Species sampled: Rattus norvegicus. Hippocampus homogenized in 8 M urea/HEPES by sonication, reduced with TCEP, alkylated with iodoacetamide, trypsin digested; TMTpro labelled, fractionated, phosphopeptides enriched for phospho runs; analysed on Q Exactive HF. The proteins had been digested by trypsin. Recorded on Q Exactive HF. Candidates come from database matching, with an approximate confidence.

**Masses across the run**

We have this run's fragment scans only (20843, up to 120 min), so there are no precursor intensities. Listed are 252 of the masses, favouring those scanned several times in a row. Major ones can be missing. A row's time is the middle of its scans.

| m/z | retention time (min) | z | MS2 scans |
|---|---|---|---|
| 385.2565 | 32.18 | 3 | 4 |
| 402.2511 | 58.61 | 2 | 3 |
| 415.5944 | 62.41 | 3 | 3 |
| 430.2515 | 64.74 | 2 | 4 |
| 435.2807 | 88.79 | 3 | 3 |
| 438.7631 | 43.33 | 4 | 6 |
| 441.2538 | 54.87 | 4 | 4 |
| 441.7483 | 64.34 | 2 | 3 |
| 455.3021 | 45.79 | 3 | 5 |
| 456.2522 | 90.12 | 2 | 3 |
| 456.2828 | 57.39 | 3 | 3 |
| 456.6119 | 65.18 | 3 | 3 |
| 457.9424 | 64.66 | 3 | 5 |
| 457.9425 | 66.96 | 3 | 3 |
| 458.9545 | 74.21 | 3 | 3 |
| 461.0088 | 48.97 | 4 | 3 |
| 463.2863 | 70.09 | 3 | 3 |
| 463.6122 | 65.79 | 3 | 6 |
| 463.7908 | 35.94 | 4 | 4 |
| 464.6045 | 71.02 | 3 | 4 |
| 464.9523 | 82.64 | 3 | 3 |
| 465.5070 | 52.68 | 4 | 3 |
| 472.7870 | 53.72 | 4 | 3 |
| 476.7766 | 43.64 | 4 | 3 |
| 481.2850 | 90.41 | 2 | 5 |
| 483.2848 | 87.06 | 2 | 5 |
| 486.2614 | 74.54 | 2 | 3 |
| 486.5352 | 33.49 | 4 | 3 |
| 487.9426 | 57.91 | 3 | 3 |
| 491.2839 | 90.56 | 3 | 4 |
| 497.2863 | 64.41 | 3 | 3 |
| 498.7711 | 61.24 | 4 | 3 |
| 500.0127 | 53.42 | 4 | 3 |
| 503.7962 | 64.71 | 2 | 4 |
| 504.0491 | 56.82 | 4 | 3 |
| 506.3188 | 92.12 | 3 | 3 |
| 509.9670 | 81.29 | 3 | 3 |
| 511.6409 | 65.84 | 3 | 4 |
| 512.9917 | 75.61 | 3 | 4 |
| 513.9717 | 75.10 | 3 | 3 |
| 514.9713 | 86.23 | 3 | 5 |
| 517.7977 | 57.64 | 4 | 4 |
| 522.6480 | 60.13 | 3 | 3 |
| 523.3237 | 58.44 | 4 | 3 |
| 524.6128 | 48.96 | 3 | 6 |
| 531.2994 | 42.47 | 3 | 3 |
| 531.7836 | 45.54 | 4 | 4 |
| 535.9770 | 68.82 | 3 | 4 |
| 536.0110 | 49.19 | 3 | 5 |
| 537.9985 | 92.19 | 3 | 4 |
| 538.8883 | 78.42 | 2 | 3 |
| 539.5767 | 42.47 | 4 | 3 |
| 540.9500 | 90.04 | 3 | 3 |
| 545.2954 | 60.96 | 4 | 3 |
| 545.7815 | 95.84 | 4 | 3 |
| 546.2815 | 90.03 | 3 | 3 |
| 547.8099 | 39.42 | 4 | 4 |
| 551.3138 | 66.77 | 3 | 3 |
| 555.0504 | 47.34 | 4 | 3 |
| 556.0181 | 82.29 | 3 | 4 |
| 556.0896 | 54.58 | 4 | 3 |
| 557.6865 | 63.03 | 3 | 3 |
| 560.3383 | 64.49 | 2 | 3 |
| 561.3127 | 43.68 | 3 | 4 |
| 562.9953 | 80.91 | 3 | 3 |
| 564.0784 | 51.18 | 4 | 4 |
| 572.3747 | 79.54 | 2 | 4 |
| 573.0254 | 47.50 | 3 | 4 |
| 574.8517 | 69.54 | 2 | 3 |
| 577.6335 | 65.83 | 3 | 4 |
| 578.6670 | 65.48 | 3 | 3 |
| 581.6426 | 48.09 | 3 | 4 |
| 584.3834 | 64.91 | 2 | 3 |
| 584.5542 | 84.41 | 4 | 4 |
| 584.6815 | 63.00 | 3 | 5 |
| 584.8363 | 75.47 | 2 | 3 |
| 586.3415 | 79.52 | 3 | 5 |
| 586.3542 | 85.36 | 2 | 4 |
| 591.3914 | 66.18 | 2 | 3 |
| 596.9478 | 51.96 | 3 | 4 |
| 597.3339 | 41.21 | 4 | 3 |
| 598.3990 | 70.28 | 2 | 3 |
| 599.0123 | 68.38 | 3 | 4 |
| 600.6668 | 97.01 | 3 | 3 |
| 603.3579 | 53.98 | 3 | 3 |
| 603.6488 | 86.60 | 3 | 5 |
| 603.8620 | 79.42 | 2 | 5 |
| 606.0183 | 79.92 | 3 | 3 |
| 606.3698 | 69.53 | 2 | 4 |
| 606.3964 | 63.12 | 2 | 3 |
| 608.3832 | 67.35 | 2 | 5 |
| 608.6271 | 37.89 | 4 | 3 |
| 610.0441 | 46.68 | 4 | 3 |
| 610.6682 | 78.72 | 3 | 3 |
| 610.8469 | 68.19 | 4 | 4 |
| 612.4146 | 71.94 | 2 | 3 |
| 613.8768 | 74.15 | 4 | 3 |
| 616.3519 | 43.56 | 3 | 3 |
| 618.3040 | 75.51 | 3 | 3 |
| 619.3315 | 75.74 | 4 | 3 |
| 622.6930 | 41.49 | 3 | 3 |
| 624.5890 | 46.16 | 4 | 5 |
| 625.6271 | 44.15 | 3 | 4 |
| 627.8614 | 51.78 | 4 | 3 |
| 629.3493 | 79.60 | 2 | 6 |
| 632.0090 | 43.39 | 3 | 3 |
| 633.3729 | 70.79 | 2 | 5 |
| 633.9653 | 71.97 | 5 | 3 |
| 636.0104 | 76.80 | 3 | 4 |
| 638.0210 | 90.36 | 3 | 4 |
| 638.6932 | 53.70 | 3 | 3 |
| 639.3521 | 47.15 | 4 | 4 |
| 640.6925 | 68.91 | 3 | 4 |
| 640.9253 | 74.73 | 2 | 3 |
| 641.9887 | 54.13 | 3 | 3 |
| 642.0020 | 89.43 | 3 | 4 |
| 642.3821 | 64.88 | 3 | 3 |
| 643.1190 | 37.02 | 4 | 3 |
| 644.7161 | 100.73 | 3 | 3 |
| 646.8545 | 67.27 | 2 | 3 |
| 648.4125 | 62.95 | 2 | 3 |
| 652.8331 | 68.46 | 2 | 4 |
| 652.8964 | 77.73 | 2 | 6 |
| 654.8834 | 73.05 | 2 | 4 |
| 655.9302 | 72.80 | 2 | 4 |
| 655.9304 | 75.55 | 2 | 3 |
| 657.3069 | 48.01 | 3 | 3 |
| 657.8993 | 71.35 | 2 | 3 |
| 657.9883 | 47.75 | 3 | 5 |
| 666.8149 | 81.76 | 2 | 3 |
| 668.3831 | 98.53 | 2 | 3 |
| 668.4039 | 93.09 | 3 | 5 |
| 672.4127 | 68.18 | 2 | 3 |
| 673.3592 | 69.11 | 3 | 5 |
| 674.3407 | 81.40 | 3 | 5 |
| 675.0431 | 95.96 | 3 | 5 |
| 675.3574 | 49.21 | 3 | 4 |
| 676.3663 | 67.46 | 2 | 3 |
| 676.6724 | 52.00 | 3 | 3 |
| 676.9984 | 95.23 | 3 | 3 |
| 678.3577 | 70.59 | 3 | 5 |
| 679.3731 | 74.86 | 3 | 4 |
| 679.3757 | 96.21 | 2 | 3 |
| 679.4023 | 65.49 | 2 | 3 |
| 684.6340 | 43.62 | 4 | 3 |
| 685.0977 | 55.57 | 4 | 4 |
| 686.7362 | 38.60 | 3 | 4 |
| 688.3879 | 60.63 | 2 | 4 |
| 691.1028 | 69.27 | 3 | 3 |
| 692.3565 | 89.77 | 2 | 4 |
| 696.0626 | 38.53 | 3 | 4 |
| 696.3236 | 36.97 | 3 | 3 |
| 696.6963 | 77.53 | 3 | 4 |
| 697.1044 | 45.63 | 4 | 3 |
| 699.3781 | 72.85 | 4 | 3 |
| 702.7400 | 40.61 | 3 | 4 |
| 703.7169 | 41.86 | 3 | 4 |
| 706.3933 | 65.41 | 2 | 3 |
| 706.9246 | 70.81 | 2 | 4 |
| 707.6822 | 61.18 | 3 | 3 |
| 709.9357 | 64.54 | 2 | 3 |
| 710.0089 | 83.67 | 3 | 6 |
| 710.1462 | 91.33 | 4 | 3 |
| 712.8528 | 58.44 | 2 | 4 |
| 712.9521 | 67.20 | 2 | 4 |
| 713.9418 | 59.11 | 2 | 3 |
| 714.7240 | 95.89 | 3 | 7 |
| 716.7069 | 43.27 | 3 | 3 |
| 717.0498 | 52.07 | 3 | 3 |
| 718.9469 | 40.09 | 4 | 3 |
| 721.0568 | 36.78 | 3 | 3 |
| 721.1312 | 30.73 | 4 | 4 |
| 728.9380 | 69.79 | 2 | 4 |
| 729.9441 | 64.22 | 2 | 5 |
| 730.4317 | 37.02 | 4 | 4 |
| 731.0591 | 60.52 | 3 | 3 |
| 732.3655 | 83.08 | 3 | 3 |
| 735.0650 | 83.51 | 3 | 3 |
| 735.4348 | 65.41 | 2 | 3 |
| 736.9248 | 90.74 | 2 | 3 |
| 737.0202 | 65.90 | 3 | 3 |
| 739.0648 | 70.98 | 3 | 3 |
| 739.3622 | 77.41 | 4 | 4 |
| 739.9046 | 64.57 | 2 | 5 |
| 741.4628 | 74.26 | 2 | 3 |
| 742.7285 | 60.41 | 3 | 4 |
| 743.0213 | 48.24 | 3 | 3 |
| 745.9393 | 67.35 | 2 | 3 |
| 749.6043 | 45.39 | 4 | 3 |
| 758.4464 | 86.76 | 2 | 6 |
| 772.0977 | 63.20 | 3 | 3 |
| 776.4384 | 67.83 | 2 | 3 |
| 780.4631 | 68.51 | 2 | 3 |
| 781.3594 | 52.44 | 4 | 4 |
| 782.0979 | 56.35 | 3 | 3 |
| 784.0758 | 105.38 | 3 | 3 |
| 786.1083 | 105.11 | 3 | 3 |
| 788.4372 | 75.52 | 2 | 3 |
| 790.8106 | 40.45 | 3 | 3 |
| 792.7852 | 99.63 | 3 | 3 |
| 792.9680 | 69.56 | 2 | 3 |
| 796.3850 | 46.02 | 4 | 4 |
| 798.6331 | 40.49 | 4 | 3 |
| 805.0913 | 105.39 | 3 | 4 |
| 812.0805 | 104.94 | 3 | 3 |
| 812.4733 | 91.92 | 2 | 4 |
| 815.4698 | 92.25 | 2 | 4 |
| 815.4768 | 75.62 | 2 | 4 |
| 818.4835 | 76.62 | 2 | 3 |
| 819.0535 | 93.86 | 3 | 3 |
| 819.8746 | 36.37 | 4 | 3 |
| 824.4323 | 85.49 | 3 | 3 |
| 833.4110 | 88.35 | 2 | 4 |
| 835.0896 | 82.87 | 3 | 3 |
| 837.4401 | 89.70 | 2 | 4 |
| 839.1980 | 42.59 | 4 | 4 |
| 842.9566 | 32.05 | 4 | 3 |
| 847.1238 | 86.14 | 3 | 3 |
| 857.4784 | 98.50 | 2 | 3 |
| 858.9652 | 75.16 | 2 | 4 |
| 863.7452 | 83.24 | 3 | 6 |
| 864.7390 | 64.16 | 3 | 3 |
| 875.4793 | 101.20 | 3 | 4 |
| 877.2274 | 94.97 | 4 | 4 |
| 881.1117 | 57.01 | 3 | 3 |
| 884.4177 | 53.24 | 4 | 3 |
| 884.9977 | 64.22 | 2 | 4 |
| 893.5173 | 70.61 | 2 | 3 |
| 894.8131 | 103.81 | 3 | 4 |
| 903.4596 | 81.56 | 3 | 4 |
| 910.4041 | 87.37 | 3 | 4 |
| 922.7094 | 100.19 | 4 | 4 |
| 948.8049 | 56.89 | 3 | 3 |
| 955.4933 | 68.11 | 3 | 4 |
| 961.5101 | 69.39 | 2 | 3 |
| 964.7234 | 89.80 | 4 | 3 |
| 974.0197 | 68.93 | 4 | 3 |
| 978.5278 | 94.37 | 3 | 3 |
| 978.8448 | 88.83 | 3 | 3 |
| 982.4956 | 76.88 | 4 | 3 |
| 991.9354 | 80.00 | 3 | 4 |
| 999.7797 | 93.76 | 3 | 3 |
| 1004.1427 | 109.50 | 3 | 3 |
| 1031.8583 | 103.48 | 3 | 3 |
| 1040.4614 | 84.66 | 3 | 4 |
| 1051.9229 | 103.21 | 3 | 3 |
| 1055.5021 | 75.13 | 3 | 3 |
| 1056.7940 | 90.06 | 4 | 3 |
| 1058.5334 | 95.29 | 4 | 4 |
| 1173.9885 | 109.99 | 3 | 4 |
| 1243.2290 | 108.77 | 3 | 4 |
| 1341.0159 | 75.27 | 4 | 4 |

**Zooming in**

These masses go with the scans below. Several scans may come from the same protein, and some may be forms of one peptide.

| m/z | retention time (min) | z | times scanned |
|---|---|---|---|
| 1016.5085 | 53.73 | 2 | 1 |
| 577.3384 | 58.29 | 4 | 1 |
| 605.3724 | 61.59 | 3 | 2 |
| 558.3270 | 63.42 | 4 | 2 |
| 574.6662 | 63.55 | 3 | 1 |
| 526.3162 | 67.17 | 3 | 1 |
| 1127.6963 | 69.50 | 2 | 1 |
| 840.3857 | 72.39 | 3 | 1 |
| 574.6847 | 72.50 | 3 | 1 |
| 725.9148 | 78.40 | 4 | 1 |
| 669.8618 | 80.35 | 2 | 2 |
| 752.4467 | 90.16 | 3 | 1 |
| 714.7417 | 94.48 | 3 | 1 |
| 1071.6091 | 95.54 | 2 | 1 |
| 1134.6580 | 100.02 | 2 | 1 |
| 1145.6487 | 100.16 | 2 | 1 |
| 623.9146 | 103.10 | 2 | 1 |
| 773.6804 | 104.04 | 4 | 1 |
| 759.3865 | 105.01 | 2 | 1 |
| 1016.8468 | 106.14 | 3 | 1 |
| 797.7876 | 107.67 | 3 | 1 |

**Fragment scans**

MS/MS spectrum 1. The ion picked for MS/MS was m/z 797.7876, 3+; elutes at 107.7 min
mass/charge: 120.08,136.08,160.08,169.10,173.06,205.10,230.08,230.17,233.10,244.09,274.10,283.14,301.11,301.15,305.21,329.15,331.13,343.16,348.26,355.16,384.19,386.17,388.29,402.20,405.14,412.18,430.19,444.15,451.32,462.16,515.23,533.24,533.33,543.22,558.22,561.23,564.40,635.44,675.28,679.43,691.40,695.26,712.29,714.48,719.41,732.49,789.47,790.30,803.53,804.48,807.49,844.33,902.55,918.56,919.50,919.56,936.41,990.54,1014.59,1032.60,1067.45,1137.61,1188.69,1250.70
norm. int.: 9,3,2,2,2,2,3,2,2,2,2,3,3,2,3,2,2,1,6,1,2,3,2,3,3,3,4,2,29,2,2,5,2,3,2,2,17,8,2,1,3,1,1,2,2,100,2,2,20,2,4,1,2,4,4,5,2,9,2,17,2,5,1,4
Identified fragments:
451.32 y1
564.40 y2
679.43 y3
807.49 y5
691.40 b4
804.48 b5
919.50 b6
990.54 b7
1137.61 b8
1250.70 b9
348.26 a1
244.09 internal-GAD
343.16 internal-VGAD
120.08 imm(F)
136.08 imm(Y)
305.21 cleaved tag
Peptide call: (tmtpro)-ALSDIDAFIAYVGADLK(tmtpro) isolated at M+1
Confidence: confident, 99%
From: Exportin-5 (Xpo5, A0A8I6AKL8)

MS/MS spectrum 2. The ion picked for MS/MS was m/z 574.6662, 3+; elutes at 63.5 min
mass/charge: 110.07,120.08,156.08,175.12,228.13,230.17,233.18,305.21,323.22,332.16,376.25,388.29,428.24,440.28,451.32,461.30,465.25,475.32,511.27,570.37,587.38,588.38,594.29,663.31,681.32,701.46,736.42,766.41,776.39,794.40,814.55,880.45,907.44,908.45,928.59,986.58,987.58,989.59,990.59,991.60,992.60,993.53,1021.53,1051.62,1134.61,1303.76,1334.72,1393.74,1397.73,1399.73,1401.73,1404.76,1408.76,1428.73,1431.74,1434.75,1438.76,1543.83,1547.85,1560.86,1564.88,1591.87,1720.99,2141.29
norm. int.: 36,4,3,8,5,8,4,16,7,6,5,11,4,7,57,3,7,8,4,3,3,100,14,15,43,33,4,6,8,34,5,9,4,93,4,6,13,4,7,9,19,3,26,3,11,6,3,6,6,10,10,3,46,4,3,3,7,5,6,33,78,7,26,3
Identified fragments:
451.32 y1
588.38 y2
701.46 y3
814.55 y4
928.59 y5
465.25 b1
594.29 b2
681.32 b3
794.40 b4
908.45 b5
1021.53 b6
1134.61 b7
570.37 y2-H2O
663.31 b3-H2O
776.39 b4-H2O
766.41 a4
880.45 a5
993.53 a6
228.13 internal-LN
110.07 imm(H)
305.21 cleaved tag
Peptide call: (tmtpro)-C(cam)ESLNILHK(tmtpro)
Confidence: confident, 99%
From: NACHT and WD repeat domain containing 2 (Nwd2, A0A0G2JZT1)

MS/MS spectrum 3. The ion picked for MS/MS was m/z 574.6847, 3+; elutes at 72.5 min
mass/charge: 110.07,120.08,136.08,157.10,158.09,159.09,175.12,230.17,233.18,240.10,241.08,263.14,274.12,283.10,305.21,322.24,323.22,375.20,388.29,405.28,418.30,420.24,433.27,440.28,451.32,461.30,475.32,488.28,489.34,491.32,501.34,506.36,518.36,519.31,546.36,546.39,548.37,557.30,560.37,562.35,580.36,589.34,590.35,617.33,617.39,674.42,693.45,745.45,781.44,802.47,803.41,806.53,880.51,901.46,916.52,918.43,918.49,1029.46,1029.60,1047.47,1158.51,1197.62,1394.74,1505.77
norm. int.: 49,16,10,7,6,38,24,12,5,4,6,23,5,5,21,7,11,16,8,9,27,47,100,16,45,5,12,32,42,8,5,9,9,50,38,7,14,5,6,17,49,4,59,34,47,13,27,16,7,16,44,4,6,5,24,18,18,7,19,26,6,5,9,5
Identified fragments:
451.32 y1
580.36 y2
693.45 y3
806.53 y4
418.30 b1
489.34 b2
617.39 b3
745.45 b4
802.47 b5
916.52 b6
1029.60 b7
562.35 y2-H2O
305.21 cleaved tag
Peptide call: (tmtpro)-LAQQGNLLEK(tmtpro)
Confidence: confident, 99%
From: AP-4 complex subunit epsilon (Ap4e1, A0ABK0M9P9)

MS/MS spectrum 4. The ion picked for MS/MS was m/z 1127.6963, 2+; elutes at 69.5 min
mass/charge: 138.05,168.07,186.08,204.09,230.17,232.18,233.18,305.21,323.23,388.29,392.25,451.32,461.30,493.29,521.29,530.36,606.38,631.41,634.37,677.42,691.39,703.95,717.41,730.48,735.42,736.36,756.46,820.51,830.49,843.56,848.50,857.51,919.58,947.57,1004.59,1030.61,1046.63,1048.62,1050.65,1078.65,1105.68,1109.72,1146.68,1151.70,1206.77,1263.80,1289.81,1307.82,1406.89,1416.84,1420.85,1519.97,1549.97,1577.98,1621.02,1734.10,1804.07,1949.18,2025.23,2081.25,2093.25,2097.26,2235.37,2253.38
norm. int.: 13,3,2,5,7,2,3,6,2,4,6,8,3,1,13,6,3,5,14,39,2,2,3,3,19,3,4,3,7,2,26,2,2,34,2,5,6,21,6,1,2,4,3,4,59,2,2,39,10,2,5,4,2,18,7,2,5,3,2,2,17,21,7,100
Identified fragments:
451.32 y1
677.42 y3
1109.72 y4
1206.77 y5
1307.82 y6
1406.89 y7
703.95 y7²⁺
1519.97 y8
1621.02 y9
1734.10 y10
392.25 b1
521.29 b2
634.37 b3
735.42 b4
848.50 b5
947.57 b6
1048.62 b7
1577.98 b9
1804.07 b11
1289.81 y6-H2O
717.41 b4-H2O
830.49 b5-H2O
1030.61 b7-H2O
493.29 a2
606.38 a3
820.51 a5
919.58 a6
1549.97 a9
530.36 internal-PK(tmtpro)
631.41 internal-TPK(tmtpro)
730.48 internal-VTPK(tmtpro)
756.46 internal-PK(tmtpro)PE
305.21 cleaved tag
Peptide call: (tmtpro)-SEITLVTPK(tmtpro)PEK(tmtpro)
Confidence: confident, 99%
From: Coatomer subunit gamma (Copg2, A0ABK0L4I3)

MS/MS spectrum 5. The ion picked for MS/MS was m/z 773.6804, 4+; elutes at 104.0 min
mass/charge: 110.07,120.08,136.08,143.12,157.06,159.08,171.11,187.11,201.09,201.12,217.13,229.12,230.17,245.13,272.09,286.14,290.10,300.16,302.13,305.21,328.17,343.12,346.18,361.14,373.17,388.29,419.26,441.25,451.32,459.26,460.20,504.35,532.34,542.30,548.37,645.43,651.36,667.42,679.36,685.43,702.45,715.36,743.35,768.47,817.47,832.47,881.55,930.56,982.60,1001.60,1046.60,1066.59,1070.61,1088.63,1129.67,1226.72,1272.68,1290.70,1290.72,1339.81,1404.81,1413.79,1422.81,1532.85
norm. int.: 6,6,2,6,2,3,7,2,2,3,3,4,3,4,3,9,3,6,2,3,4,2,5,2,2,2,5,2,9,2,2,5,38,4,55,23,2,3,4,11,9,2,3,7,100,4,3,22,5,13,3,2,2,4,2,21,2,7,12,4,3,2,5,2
Identified fragments:
451.32 y1
548.37 y2
685.43 y3
832.47 y4
1046.60 y6
1290.72 y8
1532.85 y10
419.26 b2
532.34 b3
645.43 b4
702.45 b5
817.47 b6
930.56 b7
1001.60 b8
1088.63 b9
1272.68 b22²⁺
667.42 y3-H2O
768.47 y4-CH4SO
881.55 y5-CH4SO
982.60 y6-CH4SO
1129.67 y7-CH4SO
1226.72 y8-CH4SO
1339.81 y9-CH4SO
1070.61 b9-H2O
504.35 a3
143.12 internal-GL-CO
159.08 internal-AS
171.11 internal-GL
201.12 internal-DL-CO
217.13 internal-PF-CO
229.12 internal-DL
245.13 internal-PF
272.09 internal-SSD-H2O
286.14 internal-LGD
290.10 internal-SSD
300.16 internal-DLA
302.13 internal-SDV
328.17 internal-PFT-H2O
346.18 internal-PFT
361.14 internal-ASSD
373.17 internal-SDVA
459.26 internal-LPFT
743.35 internal-PFTLM(ox)H
110.07 imm(H)
120.08 imm(F)
305.21 cleaved tag
Peptide call: (tmtpro)-GGLLGDLASSDVAVELPFTLM(ox)HPK(tmtpro)
Confidence: confident, 99%
From: Beta-arrestin-1 (Arrb1, P29066)

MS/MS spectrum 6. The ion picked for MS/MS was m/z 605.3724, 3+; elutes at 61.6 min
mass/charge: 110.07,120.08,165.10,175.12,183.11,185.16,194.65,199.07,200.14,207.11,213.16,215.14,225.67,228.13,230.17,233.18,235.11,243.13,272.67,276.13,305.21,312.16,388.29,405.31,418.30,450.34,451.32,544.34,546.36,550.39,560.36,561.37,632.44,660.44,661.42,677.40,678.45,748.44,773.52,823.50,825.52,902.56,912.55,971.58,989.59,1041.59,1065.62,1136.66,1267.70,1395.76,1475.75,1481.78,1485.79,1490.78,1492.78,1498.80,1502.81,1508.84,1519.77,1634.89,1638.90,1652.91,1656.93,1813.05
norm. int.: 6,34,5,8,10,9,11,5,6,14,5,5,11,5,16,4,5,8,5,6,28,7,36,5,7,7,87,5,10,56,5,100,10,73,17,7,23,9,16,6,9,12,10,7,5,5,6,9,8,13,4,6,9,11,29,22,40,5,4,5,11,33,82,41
Identified fragments:
451.32 y1
550.39 y2
678.45 y3
825.52 y4
912.55 y5
1041.59 y6
561.37 b2
660.44 b3
773.52 b4
902.56 b5
989.59 b6
1136.66 b7
661.42 y3-NH3
544.34 b2-NH3
272.67 b2-NH3²⁺
971.58 b6-H2O
405.31 a1
632.44 a3
185.16 internal-VL-CO
200.14 internal-QV-CO
207.11 internal-SF-CO
213.16 internal-VL
215.14 internal-LE-CO
228.13 internal-QV
235.11 internal-SF
243.13 internal-LE
276.13 internal-FQ
120.08 imm(F)
305.21 cleaved tag
Peptide call: K(tmtpro)QVLESFQVK(tmtpro)
Confidence: confident, 98%
From: CD9 antigen (Cd9, P40241)

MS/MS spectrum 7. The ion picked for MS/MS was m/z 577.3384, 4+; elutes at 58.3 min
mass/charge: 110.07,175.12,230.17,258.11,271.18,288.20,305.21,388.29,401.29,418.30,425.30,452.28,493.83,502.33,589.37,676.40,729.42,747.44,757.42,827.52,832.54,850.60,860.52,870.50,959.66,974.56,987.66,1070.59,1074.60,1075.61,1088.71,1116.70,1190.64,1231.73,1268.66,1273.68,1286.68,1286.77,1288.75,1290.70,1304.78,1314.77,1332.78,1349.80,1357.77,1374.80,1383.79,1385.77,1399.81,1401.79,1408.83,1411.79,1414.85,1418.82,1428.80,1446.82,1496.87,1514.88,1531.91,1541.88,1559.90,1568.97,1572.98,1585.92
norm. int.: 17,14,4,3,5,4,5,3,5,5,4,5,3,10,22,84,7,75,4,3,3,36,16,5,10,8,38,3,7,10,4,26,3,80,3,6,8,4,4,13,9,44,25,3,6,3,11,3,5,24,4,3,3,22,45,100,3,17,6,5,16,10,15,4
Identified fragments:
175.12 y1
288.20 y2
401.29 y3
502.33 y4
589.37 y5
676.40 y6
747.44 y7
860.52 y8
974.56 y9
1075.61 y10
1190.64 y11
418.30 b1
850.60 b2
987.66 b3
1116.70 b4
1231.73 b5
1332.78 b6
1446.82 b7
1559.90 b8
271.18 y2-NH3
729.42 y7-H2O
1314.77 b6-H2O
1428.80 b7-H2O
1541.88 b8-H2O
959.66 a3
1088.71 a4
1304.78 a6
1418.82 a7
1531.91 a8
110.07 imm(H)
305.21 cleaved tag
Peptide call: (tmtpro)-LK(tmtpro)HEDTNLASSTLLR
Confidence: fairly confident, 90%
Next best: (tmtpro)-LK(tmtpro)HEDTNLASSTILR (doubtful, 10%)
These differ only by I and L, which have the same mass.
From: Beta-arrestin-1 (Arrb1, P29066) (or a close relative)

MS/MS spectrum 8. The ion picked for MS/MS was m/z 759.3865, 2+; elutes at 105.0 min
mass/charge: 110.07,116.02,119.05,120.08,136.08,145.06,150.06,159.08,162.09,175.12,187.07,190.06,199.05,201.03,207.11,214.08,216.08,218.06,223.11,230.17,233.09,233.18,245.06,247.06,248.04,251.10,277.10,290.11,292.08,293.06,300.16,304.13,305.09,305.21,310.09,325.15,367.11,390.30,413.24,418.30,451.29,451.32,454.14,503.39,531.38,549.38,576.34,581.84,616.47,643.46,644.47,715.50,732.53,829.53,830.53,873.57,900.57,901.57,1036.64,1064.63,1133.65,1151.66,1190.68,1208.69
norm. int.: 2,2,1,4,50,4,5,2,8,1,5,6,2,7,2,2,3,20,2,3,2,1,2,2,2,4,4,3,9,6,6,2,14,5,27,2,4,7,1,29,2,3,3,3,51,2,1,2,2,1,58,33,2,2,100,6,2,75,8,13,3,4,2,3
Identified fragments:
150.06 y1
310.09 y2
367.11 y3
454.14 y4
418.30 b1
531.38 b2
644.47 b3
715.50 b4
830.53 b5
901.57 b6
1064.63 b7
1151.66 b8
1208.69 b9
292.08 y2-H2O
1133.65 b8-H2O
1190.68 b9-H2O
390.30 a1
503.39 a2
616.47 a3
873.57 a6
1036.64 a7
145.06 internal-SG
159.08 internal-AD-CO
187.07 internal-AD
190.06 internal-GC(cam)-CO
218.06 internal-GC(cam)
223.11 internal-YS-CO
233.09 internal-YS-H2O
251.10 internal-YS
300.16 internal-LAD
305.09 internal-SGC(cam)
413.24 internal-LLAD
136.08 imm(Y)
305.21 cleaved tag
Peptide call: (tmtpro)-LLLADAYSGC(cam)M
Confidence: confident, 99%
From: Kelch repeat and BTB domain containing 11 (Kbtbd11, D4A5J1)

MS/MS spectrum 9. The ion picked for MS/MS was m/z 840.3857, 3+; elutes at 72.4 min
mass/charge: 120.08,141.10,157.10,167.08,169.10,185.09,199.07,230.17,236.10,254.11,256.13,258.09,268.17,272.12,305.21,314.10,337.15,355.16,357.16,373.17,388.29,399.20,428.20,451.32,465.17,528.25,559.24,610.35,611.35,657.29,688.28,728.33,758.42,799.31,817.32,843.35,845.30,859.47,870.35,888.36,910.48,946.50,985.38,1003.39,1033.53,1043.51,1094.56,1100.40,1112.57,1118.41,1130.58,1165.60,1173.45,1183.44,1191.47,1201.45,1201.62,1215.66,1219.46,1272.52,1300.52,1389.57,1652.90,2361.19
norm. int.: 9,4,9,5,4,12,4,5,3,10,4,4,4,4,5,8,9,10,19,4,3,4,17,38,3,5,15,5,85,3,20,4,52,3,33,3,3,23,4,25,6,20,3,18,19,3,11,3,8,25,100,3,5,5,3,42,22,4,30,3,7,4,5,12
Identified fragments:
451.32 y1
611.35 y2
758.42 y3
859.47 y4
946.50 y5
1033.53 y6
1130.58 y7
1201.62 y8
258.09 b2
357.16 b3
428.20 b4
559.24 b5
688.28 b6
817.32 b7
888.36 b8
1003.39 b9
1118.41 b10
1219.46 b11
1389.57 b13
1112.57 y7-H2O
799.31 b7-H2O
870.35 b8-H2O
985.38 b9-H2O
1100.40 b10-H2O
1201.45 b11-H2O
1300.52 b12-H2O
1191.47 a11
141.10 internal-AP-CO
157.10 internal-PS-CO
167.08 internal-PS-H2O
169.10 internal-AP
185.09 internal-PS
254.11 internal-PSS-H2O
256.13 internal-APS
268.17 internal-PVA
272.12 internal-PSS
373.17 internal-PSST
528.25 internal-PVAME
657.29 internal-PVAMEE
120.08 imm(F)
305.21 cleaved tag
Peptide call: C(cam)PVAMEEADDTVAPSSTFC(cam)K(tmtpro)
Confidence: confident, 98%
From: Beta-arrestin-1 (Arrb1, P29066)

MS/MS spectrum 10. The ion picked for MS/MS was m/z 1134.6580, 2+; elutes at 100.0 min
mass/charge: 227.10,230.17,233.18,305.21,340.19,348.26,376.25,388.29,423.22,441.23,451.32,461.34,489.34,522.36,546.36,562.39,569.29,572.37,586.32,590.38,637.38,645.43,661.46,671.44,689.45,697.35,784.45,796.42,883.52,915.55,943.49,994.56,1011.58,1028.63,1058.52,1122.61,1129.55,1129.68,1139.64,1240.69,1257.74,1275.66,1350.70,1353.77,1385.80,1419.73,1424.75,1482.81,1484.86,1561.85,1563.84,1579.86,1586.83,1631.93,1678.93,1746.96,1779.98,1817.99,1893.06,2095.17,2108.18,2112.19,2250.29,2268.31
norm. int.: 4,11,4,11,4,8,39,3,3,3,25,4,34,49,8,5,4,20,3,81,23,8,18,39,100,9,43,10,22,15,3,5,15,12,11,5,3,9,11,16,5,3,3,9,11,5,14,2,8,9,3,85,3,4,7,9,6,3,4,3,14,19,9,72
Identified fragments:
451.32 y1
522.36 y2
637.38 y3
784.45 y4
883.52 y5
1011.58 y6
1139.64 y7
1240.69 y8
1353.77 y9
1482.81 y10
1579.86 y11
1678.93 y12
1779.98 y13
1893.06 y14
376.25 b1
489.34 b2
590.38 b3
689.45 b4
915.55 b6
1028.63 b7
1129.68 b8
1257.74 b9
1385.80 b10
1484.86 b11
1631.93 b12
1746.96 b13
1817.99 b14
994.56 y6-NH3
1122.61 y7-NH3
1561.85 y11-H2O
572.37 b3-H2O
671.44 b4-H2O
348.26 a1
461.34 a2
562.39 a3
661.46 a4
2268.31 precursor
227.10 internal-PE
340.19 internal-PEL
441.23 internal-PELT
569.29 internal-PELTQ
697.35 internal-PELTQQ
305.21 cleaved tag
Peptide call: (tmtpro)-ALTVPELTQQVFDAK(tmtpro)
Confidence: confident, 99%
From: Tubulin beta-5 chain (Tubb5, P69897)

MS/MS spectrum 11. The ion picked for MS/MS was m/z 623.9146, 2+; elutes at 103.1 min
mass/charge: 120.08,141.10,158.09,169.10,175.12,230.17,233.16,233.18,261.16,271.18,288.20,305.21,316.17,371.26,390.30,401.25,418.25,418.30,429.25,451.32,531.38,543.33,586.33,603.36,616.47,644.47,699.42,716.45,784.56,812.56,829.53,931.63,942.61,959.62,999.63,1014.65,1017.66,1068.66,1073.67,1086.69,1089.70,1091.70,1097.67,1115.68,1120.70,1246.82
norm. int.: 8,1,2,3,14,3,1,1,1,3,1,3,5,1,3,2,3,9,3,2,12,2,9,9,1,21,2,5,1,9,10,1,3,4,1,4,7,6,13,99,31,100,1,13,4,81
Identified fragments:
175.12 y1
288.20 y2
603.36 y5
716.45 y6
829.53 y7
418.30 b1
531.38 b2
644.47 b3
812.56 b5
959.62 b6
158.09 y1-NH3
271.18 y2-NH3
418.25 y3-NH3
586.33 y5-NH3
699.42 y6-NH3
390.30 a1
616.47 a3
784.56 a5
931.63 a6
1246.82 precursor
316.17 internal-PAF
429.25 internal-LPAF
120.08 imm(F)
305.21 cleaved tag
Peptide call: (tmtpro)-LLLPAFLR
Confidence: confident, 99%
From: Rap guanine nucleotide exchange factor like 1 (Rapgefl1, A0A8J8XFA0)

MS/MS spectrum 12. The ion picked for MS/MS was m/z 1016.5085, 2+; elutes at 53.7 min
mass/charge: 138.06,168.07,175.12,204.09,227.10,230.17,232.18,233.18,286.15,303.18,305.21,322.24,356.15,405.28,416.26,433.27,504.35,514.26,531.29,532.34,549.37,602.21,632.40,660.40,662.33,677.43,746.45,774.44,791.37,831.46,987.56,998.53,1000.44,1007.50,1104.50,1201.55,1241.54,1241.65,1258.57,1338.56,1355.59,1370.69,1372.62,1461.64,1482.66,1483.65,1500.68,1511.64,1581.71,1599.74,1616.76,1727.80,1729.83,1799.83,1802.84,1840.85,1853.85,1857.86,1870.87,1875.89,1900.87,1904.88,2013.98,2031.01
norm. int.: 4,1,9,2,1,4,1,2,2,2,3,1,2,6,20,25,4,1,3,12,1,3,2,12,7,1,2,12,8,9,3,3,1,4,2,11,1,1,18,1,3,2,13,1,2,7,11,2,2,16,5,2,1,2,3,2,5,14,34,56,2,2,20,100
Identified fragments:
175.12 y1
303.18 y2
416.26 y3
531.29 y4
662.33 y5
791.37 y6
1104.50 y9
1201.55 y10
1258.57 y11
1372.62 y12
1500.68 y13
1599.74 y14
433.27 b1
532.34 b2
660.40 b3
774.44 b4
831.46 b5
1241.65 b9
1370.69 b10
1616.76 b12
1729.83 b13
286.15 y2-NH3
514.26 y4-NH3
1000.44 y8-NH3
1241.54 y11-NH3
1355.59 y12-NH3
1482.66 y13-H2O
1483.65 y13-NH3
998.53 b7-NH3
405.28 a1
504.35 a2
632.40 a3
746.45 a4
1007.50 precursor-H2O²⁺
227.10 internal-PE
356.15 internal-PEE
602.21 internal-PEEMD
305.21 cleaved tag
Peptide call: (tmtpro)-QVQNGPSPEEMDIQR
Confidence: confident, 99%
From: Ena/VASP-like protein (Evl, O08719)

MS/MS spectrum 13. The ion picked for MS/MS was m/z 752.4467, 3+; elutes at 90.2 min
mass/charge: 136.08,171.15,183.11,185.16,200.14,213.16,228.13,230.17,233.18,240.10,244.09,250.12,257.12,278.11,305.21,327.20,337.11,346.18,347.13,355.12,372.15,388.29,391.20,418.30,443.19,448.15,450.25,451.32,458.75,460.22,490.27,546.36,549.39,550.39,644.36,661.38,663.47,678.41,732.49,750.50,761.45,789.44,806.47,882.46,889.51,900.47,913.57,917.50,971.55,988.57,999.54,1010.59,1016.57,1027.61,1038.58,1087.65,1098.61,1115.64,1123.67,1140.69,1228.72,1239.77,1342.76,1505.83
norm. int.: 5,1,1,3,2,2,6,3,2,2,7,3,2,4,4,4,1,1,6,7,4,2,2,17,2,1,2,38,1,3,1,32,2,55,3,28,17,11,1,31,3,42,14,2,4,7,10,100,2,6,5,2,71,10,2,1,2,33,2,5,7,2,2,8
Identified fragments:
451.32 y1
550.39 y2
663.47 y3
750.50 y4
913.57 y5
1027.61 y6
1140.69 y7
1239.77 y8
418.30 b1
546.36 b2
661.38 b3
789.44 b4
917.50 b5
1016.57 b6
1115.64 b7
1228.72 b8
1342.76 b9
1505.83 b10
732.49 y4-H2O
1010.59 y6-NH3
1123.67 y7-NH3
644.36 b3-NH3
900.47 b5-NH3
999.54 b6-NH3
1098.61 b7-NH3
761.45 a4
889.51 a5
988.57 a6
1087.65 a7
185.16 internal-VI-CO
200.14 internal-QV-CO
213.16 internal-VI
228.13 internal-QV
244.09 internal-QD
250.12 internal-NY-CO
257.12 internal-QQ
278.11 internal-NY
327.20 internal-QVV
372.15 internal-QDQ
391.20 internal-INY
490.27 internal-VINY
136.08 imm(Y)
305.21 cleaved tag
Peptide call: (tmtpro)-LQDQQVVINYSIVK(tmtpro)
Confidence: confident, 99%
From: Ena/VASP-like protein (Evl, O08719)

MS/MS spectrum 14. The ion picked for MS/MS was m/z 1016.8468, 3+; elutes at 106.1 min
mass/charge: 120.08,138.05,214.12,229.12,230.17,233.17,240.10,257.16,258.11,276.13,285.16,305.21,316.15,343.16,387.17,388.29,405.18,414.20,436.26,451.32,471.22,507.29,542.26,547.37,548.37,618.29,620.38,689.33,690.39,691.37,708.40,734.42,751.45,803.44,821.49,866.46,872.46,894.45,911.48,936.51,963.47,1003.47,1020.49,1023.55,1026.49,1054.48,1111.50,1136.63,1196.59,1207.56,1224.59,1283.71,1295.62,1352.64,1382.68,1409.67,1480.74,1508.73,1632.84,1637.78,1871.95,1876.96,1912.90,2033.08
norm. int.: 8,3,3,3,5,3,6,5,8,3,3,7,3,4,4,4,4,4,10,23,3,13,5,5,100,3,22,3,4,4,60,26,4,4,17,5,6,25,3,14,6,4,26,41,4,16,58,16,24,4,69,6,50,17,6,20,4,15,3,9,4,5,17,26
Identified fragments:
451.32 y1
548.37 y2
708.40 y3
821.49 y4
936.51 y5
1023.55 y6
1136.63 y7
1283.71 y8
436.26 b1
507.29 b2
620.38 b3
734.42 b4
894.45 b5
1054.48 b6
1111.50 b7
1224.59 b8
1295.62 b9
1352.64 b10
1409.67 b11
1508.73 b12
1637.78 b13
1912.90 b15
690.39 y3-H2O
691.37 y3-NH3
1207.56 b8-NH3
866.46 a5
1026.49 a6
1196.59 a8
1480.74 a12
214.12 internal-GGV
229.12 internal-VE
240.10 internal-EQ-H2O
258.11 internal-EQ
276.13 internal-QF
285.16 internal-AGGV
316.15 internal-ISD
343.16 internal-GGVE
387.17 internal-EQF-H2O
405.18 internal-EQF
414.20 internal-GVEQ
120.08 imm(F)
305.21 cleaved tag
Peptide call: (tmtpro)-MALNC(cam)C(cam)GIAGGVEQFISDIC(cam)PK(tmtpro)
Confidence: confident, 99%
From: CD9 antigen (Cd9, P40241)

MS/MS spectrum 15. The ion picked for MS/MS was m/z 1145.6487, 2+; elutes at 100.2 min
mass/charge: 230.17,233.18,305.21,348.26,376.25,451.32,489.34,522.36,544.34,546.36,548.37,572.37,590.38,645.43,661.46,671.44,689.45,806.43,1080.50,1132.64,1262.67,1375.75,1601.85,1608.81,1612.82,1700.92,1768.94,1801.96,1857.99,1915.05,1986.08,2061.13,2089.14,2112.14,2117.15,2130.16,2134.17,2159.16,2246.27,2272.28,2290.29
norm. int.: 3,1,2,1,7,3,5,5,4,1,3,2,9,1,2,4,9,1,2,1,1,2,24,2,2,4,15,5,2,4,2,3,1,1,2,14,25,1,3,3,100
Compared with scan 10, this peptide measures about 21.98 Da heavier. The peaks in common include scan 10's b1, b2, b3, b4, y1 and y2. Shifted by that mass: that scan's b13 to 1768.94, y4 to 806.43, y8 to 1262.67, y9 to 1375.75, y11 to 1601.85.
Identified fragments:
451.32 y1
522.36 y2
806.43 y4
1262.67 y8
1375.75 y9
1601.85 y11
1700.92 y12
1801.96 y13
1915.05 y14
376.25 b1
489.34 b2
590.38 b3
689.45 b4
1768.94 b13
572.37 b3-H2O
671.44 b4-H2O
348.26 a1
661.46 a4
2290.29 precursor
305.21 cleaved tag
Peptide call: (tmtpro)-ALTVPELTQQVFDAK(tmtpro) and a sodium ion in place of a proton (+21.982 Da), position not fixed by the fragments
Confidence: fairly confident, 90%
From: Tubulin beta-5 chain (Tubb5, P69897)

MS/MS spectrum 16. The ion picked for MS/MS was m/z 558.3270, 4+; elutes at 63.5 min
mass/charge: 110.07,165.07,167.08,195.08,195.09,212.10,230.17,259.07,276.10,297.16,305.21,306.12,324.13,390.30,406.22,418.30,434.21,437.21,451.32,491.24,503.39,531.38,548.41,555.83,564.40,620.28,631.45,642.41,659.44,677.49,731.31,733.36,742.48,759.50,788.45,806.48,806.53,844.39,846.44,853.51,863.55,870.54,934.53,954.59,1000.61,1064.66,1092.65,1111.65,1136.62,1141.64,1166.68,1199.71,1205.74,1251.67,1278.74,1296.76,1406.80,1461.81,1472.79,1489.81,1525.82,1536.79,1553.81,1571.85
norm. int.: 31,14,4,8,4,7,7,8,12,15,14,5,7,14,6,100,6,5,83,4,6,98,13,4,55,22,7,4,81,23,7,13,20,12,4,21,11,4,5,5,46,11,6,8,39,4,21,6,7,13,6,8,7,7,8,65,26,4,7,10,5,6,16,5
Identified fragments:
451.32 y1
564.40 y2
677.49 y3
806.53 y4
863.55 y5
1000.61 y6
1199.71 y8
1296.76 y9
1571.85 y11
418.30 b1
531.38 b2
659.44 b3
806.48 b4
934.53 b5
1553.81 b11
1111.65 y7-NH3
555.83 y7-H2O²⁺
1278.74 y9-H2O
1406.80 y10-H2O
642.41 b3-NH3
742.48 b4-CH4SO
870.54 b5-CH4SO
1166.68 b8-CH4SO
1489.81 b11-CH4SO
1536.79 b11-NH3
390.30 a1
503.39 a2
631.45 a3
1525.82 a11
195.09 internal-HG
276.10 internal-QM(ox)
297.16 internal-QPA
306.12 internal-HGE-H2O
324.13 internal-HGE
434.21 internal-PAQH
437.21 internal-HGEI
491.24 internal-PAQHG
620.28 internal-PAQHGE
110.07 imm(H)
305.21 cleaved tag
Peptide call: (tmtpro)-LLQM(ox)QPAQHGEIIK(tmtpro)
Confidence: confident, 99%
From: AP-3 complex subunit beta (Ap3b2, A0ABK0LE23)

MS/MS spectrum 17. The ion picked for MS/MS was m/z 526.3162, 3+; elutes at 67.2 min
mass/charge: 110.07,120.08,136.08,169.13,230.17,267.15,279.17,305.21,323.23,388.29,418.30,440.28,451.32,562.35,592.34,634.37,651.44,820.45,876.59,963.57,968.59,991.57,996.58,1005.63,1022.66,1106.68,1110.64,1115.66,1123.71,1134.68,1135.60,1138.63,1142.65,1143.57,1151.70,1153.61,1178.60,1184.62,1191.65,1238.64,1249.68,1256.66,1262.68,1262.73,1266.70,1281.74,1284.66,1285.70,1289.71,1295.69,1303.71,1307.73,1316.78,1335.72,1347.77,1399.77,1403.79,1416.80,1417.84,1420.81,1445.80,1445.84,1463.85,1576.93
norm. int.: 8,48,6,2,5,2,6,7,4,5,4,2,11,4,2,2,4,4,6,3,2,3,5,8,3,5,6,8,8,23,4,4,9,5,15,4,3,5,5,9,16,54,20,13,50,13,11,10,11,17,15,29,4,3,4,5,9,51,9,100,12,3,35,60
Identified fragments:
279.17 y2
1022.66 b3
1151.70 b4
1445.84 b6
876.59 b2-NH3
1005.63 b3-NH3
1134.68 b4-NH3
1281.74 b5-NH3
1123.71 a4
1417.84 a6
1576.93 precursor
120.08 imm(F)
305.21 cleaved tag
Peptide call: (tmtpro)-RK(tmtpro)EEFFI
Confidence: fairly confident, 95%
From: Cell adhesion molecule 4 (Cadm4, Q1WIM1)

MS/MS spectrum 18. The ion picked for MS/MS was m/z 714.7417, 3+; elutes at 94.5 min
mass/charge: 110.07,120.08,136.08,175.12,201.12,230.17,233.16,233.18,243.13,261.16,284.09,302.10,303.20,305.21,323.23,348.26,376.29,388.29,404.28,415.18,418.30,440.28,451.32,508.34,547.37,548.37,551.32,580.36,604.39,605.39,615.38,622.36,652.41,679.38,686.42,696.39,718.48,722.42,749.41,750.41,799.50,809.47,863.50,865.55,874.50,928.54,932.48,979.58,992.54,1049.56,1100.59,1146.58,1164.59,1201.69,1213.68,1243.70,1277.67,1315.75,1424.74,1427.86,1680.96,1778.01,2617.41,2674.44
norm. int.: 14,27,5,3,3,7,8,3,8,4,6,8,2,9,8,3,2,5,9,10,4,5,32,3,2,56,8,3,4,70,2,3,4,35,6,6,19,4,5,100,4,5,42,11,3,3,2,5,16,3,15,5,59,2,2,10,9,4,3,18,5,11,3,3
Identified fragments:
451.32 y1
548.37 y2
605.39 y3
303.20 y3²⁺
718.48 y4
865.55 y5
404.28 b1
551.32 b2
622.36 b3
679.38 b4
750.41 b5
863.50 b6
992.54 b7
1049.56 b8
1164.59 b9
1277.67 b10
1424.74 b11
615.38 b4-CH4SO
686.42 b5-CH4SO
799.50 b6-CH4SO
928.54 b7-CH4SO
1100.59 b9-CH4SO
1146.58 b9-H2O
1213.68 b10-CH4SO
376.29 a1
722.42 a5
233.16 internal-LF-CO
243.13 internal-LE
261.16 internal-LF
284.09 internal-EGD-H2O
302.10 internal-EGD
415.18 internal-LEGD
120.08 imm(F)
305.21 cleaved tag
Peptide call: (tmtpro)-VM(ox)AGALEGDLFIGPK(tmtpro)
Confidence: tentative, 60%
Next best: (tmtpro)-VM(ox)AGALEGDIFIGPK(tmtpro) (tentative, 40%)
These differ only by I and L, which have the same mass.
From: Beta-centractin (Actr1b, B2RYJ7)

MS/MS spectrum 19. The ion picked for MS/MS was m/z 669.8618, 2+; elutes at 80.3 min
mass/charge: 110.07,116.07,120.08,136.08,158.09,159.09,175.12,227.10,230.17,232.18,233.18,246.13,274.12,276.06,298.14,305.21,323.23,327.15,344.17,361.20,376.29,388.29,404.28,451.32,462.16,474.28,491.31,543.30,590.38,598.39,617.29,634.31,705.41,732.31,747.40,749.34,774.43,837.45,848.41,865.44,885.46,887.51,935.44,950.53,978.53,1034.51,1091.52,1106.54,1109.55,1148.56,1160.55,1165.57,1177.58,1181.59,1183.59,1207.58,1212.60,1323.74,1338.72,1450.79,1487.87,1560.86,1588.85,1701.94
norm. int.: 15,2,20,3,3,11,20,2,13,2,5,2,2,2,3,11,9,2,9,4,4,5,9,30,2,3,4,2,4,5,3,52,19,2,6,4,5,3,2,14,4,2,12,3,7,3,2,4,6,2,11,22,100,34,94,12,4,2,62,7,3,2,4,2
Identified fragments:
175.12 y1
361.20 y2
474.28 y3
634.31 y4
749.34 y5
848.41 y6
935.44 y7
404.28 b1
491.31 b2
590.38 b3
705.41 b4
865.44 b5
978.53 b6
158.09 y1-NH3
344.17 y2-NH3
617.29 y4-NH3
732.31 y5-NH3
376.29 a1
837.45 a5
950.53 a6
1338.72 precursor
462.16 internal-SVDC(cam)
159.09 imm(W)
305.21 cleaved tag
Peptide call: (tmtpro)-VSVDC(cam)LWR
Confidence: confident, 99%
From: NACHT and WD repeat domain containing 2 (Nwd2, A0A0G2JZT1)

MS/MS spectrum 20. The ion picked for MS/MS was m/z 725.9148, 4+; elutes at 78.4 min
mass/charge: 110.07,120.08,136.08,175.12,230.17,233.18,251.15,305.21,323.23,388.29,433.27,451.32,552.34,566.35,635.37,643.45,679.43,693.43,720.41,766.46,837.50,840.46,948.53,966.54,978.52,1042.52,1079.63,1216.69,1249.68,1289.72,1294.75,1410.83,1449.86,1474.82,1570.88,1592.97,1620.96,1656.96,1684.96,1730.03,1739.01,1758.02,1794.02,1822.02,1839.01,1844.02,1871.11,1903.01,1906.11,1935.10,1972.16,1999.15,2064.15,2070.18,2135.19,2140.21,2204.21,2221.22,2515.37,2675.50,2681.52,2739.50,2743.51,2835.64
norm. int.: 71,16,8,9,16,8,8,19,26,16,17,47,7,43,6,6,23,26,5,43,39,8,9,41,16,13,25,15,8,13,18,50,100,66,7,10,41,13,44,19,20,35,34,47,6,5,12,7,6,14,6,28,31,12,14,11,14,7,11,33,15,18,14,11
Identified fragments:
451.32 y1
566.35 y2
679.43 y3
766.46 y4
837.50 y5
966.54 y6
1079.63 y7
1216.69 y8
433.27 b1
693.43 b3
840.46 b4
1042.52 b6
1474.82 b7
1684.96 b9
1822.02 b10
1935.10 b11
2064.15 b12
2135.19 b13
948.53 y6-H2O
978.52 b6-CH4SO
1410.83 b7-CH4SO
1620.96 b9-CH4SO
1758.02 b10-CH4SO
1871.11 b11-CH4SO
2204.21 b14-H2O
552.34 a2
1656.96 a9
1794.02 a10
251.15 internal-LH
635.37 internal-SDK(tmtpro)
643.45 internal-K(tmtpro)PL
110.07 imm(H)
120.08 imm(F)
305.21 cleaved tag
Peptide call: (tmtpro)-QFLM(ox)SDK(tmtpro)PLHLEASLDK(tmtpro)
Confidence: confident, 99%
From: Beta-arrestin-1 (Arrb1, P29066)

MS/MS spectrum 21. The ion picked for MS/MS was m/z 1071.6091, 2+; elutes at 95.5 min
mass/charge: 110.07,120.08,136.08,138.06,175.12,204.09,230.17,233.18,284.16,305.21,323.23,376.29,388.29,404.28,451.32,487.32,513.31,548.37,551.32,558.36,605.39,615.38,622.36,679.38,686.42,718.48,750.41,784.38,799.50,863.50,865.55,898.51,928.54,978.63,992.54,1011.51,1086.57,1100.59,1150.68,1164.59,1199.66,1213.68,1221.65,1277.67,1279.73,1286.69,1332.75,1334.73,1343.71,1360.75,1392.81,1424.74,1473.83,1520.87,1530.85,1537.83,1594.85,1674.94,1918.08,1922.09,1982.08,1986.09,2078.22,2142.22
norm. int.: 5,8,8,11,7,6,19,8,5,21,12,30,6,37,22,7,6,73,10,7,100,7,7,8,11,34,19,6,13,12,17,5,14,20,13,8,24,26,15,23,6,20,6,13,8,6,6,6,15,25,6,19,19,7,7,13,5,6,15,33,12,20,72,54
Identified fragments:
451.32 y1
548.37 y2
605.39 y3
718.48 y4
865.55 y5
978.63 y6
1150.68 y8
1279.73 y9
1392.81 y10
1520.87 y12
404.28 b1
551.32 b2
622.36 b3
679.38 b4
750.41 b5
863.50 b6
992.54 b7
1164.59 b9
1277.67 b10
1424.74 b11
1537.83 b12
1594.85 b13
1674.94 y14-CH4SO
487.32 b2-CH4SO
558.36 b3-CH4SO
615.38 b4-CH4SO
686.42 b5-CH4SO
799.50 b6-CH4SO
928.54 b7-CH4SO
1100.59 b9-CH4SO
1213.68 b10-CH4SO
1360.75 b11-CH4SO
1473.83 b12-CH4SO
1530.85 b13-CH4SO
376.29 a1
2142.22 precursor
120.08 imm(F)
305.21 cleaved tag
Peptide call: (tmtpro)-VM(ox)AGALEGDLFIGPK(tmtpro)
Confidence: tentative, 60%
Next best: (tmtpro)-VM(ox)AGALEGDIFIGPK(tmtpro) (tentative, 40%)
These differ only by I and L, which have the same mass.
From: Beta-centractin (Actr1b, B2RYJ7)

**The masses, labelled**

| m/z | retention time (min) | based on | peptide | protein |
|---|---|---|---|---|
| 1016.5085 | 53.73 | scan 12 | (tmtpro)-QVQNGPSPEEMDIQR | Evl |
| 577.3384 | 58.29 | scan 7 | (tmtpro)-LK(tmtpro)HEDTNLASSTLLR | Arrb1 (or a close relative) |
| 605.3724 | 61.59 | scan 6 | K(tmtpro)QVLESFQVK(tmtpro) | Cd9 |
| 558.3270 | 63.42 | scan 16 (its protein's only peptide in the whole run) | (tmtpro)-LLQM(ox)QPAQHGEIIK(tmtpro) | Ap3b2 (rests on one peptide) |
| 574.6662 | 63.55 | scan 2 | (tmtpro)-C(cam)ESLNILHK(tmtpro) | Nwd2 |
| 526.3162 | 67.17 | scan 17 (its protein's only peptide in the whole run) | (tmtpro)-RK(tmtpro)EEFFI | Cadm4 (rests on one peptide) |
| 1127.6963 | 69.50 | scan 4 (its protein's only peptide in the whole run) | (tmtpro)-SEITLVTPK(tmtpro)PEK(tmtpro) | Copg2 (rests on one peptide) |
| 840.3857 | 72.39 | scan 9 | C(cam)PVAMEEADDTVAPSSTFC(cam)K(tmtpro) | Arrb1 |
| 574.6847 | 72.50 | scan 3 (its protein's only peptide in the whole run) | (tmtpro)-LAQQGNLLEK(tmtpro) | Ap4e1 (rests on one peptide) |
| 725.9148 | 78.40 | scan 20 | (tmtpro)-QFLM(ox)SDK(tmtpro)PLHLEASLDK(tmtpro) | Arrb1 |
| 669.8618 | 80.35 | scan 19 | (tmtpro)-VSVDC(cam)LWR | Nwd2 |
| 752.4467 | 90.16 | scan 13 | (tmtpro)-LQDQQVVINYSIVK(tmtpro) | Evl |
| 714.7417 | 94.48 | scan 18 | (tmtpro)-VM(ox)AGALEGDLFIGPK(tmtpro) (I or L uncertain) | Actr1b |
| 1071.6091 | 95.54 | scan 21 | (tmtpro)-VM(ox)AGALEGDLFIGPK(tmtpro) (I or L uncertain) | Actr1b |
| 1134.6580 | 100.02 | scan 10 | (tmtpro)-ALTVPELTQQVFDAK(tmtpro) | Tubb5 |
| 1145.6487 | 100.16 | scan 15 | (tmtpro)-ALTVPELTQQVFDAK(tmtpro), carrying a sodium ion in place of a proton (+21.982 Da) at an undetermined site | Tubb5 |
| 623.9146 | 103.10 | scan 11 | (tmtpro)-LLLPAFLR | Rapgefl1 |
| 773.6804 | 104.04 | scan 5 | (tmtpro)-GGLLGDLASSDVAVELPFTLM(ox)HPK(tmtpro) | Arrb1 |
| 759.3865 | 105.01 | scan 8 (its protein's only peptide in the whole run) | (tmtpro)-LLLADAYSGC(cam)M | Kbtbd11 (rests on one peptide) |
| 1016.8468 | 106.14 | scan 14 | (tmtpro)-MALNC(cam)C(cam)GIAGGVEQFISDIC(cam)PK(tmtpro) | Cd9 |
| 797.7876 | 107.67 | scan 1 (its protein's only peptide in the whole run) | (tmtpro)-ALSDIDAFIAYVGADLK(tmtpro) isolated at M+1 | Xpo5 (rests on one peptide) |

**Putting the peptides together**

- Scans 2 and 19: 2 peptides of NACHT and WD repeat domain containing 2 (Nwd2, A0A0G2JZT1). These scans cover residues 403-411 and 1696-1703 of its 1754 residues.
- Scans 5, 7, 9 and 20: 4 peptides of Beta-arrestin-1 (Arrb1, P29066). These scans cover residues 189-205, 251-270, 293-307 and 332-355 of its 418 residues. 1 of the peptides could also come from a close relative.
- Scans 6 and 14: 2 peptides of CD9 antigen (Cd9, P40241). These scans cover residues 146-177 of its 226 residues.
- Scans 12 and 13: 2 peptides of Ena/VASP-like protein (Evl, O08719). These scans cover residues 60-73 and 130-144 of its 420 residues.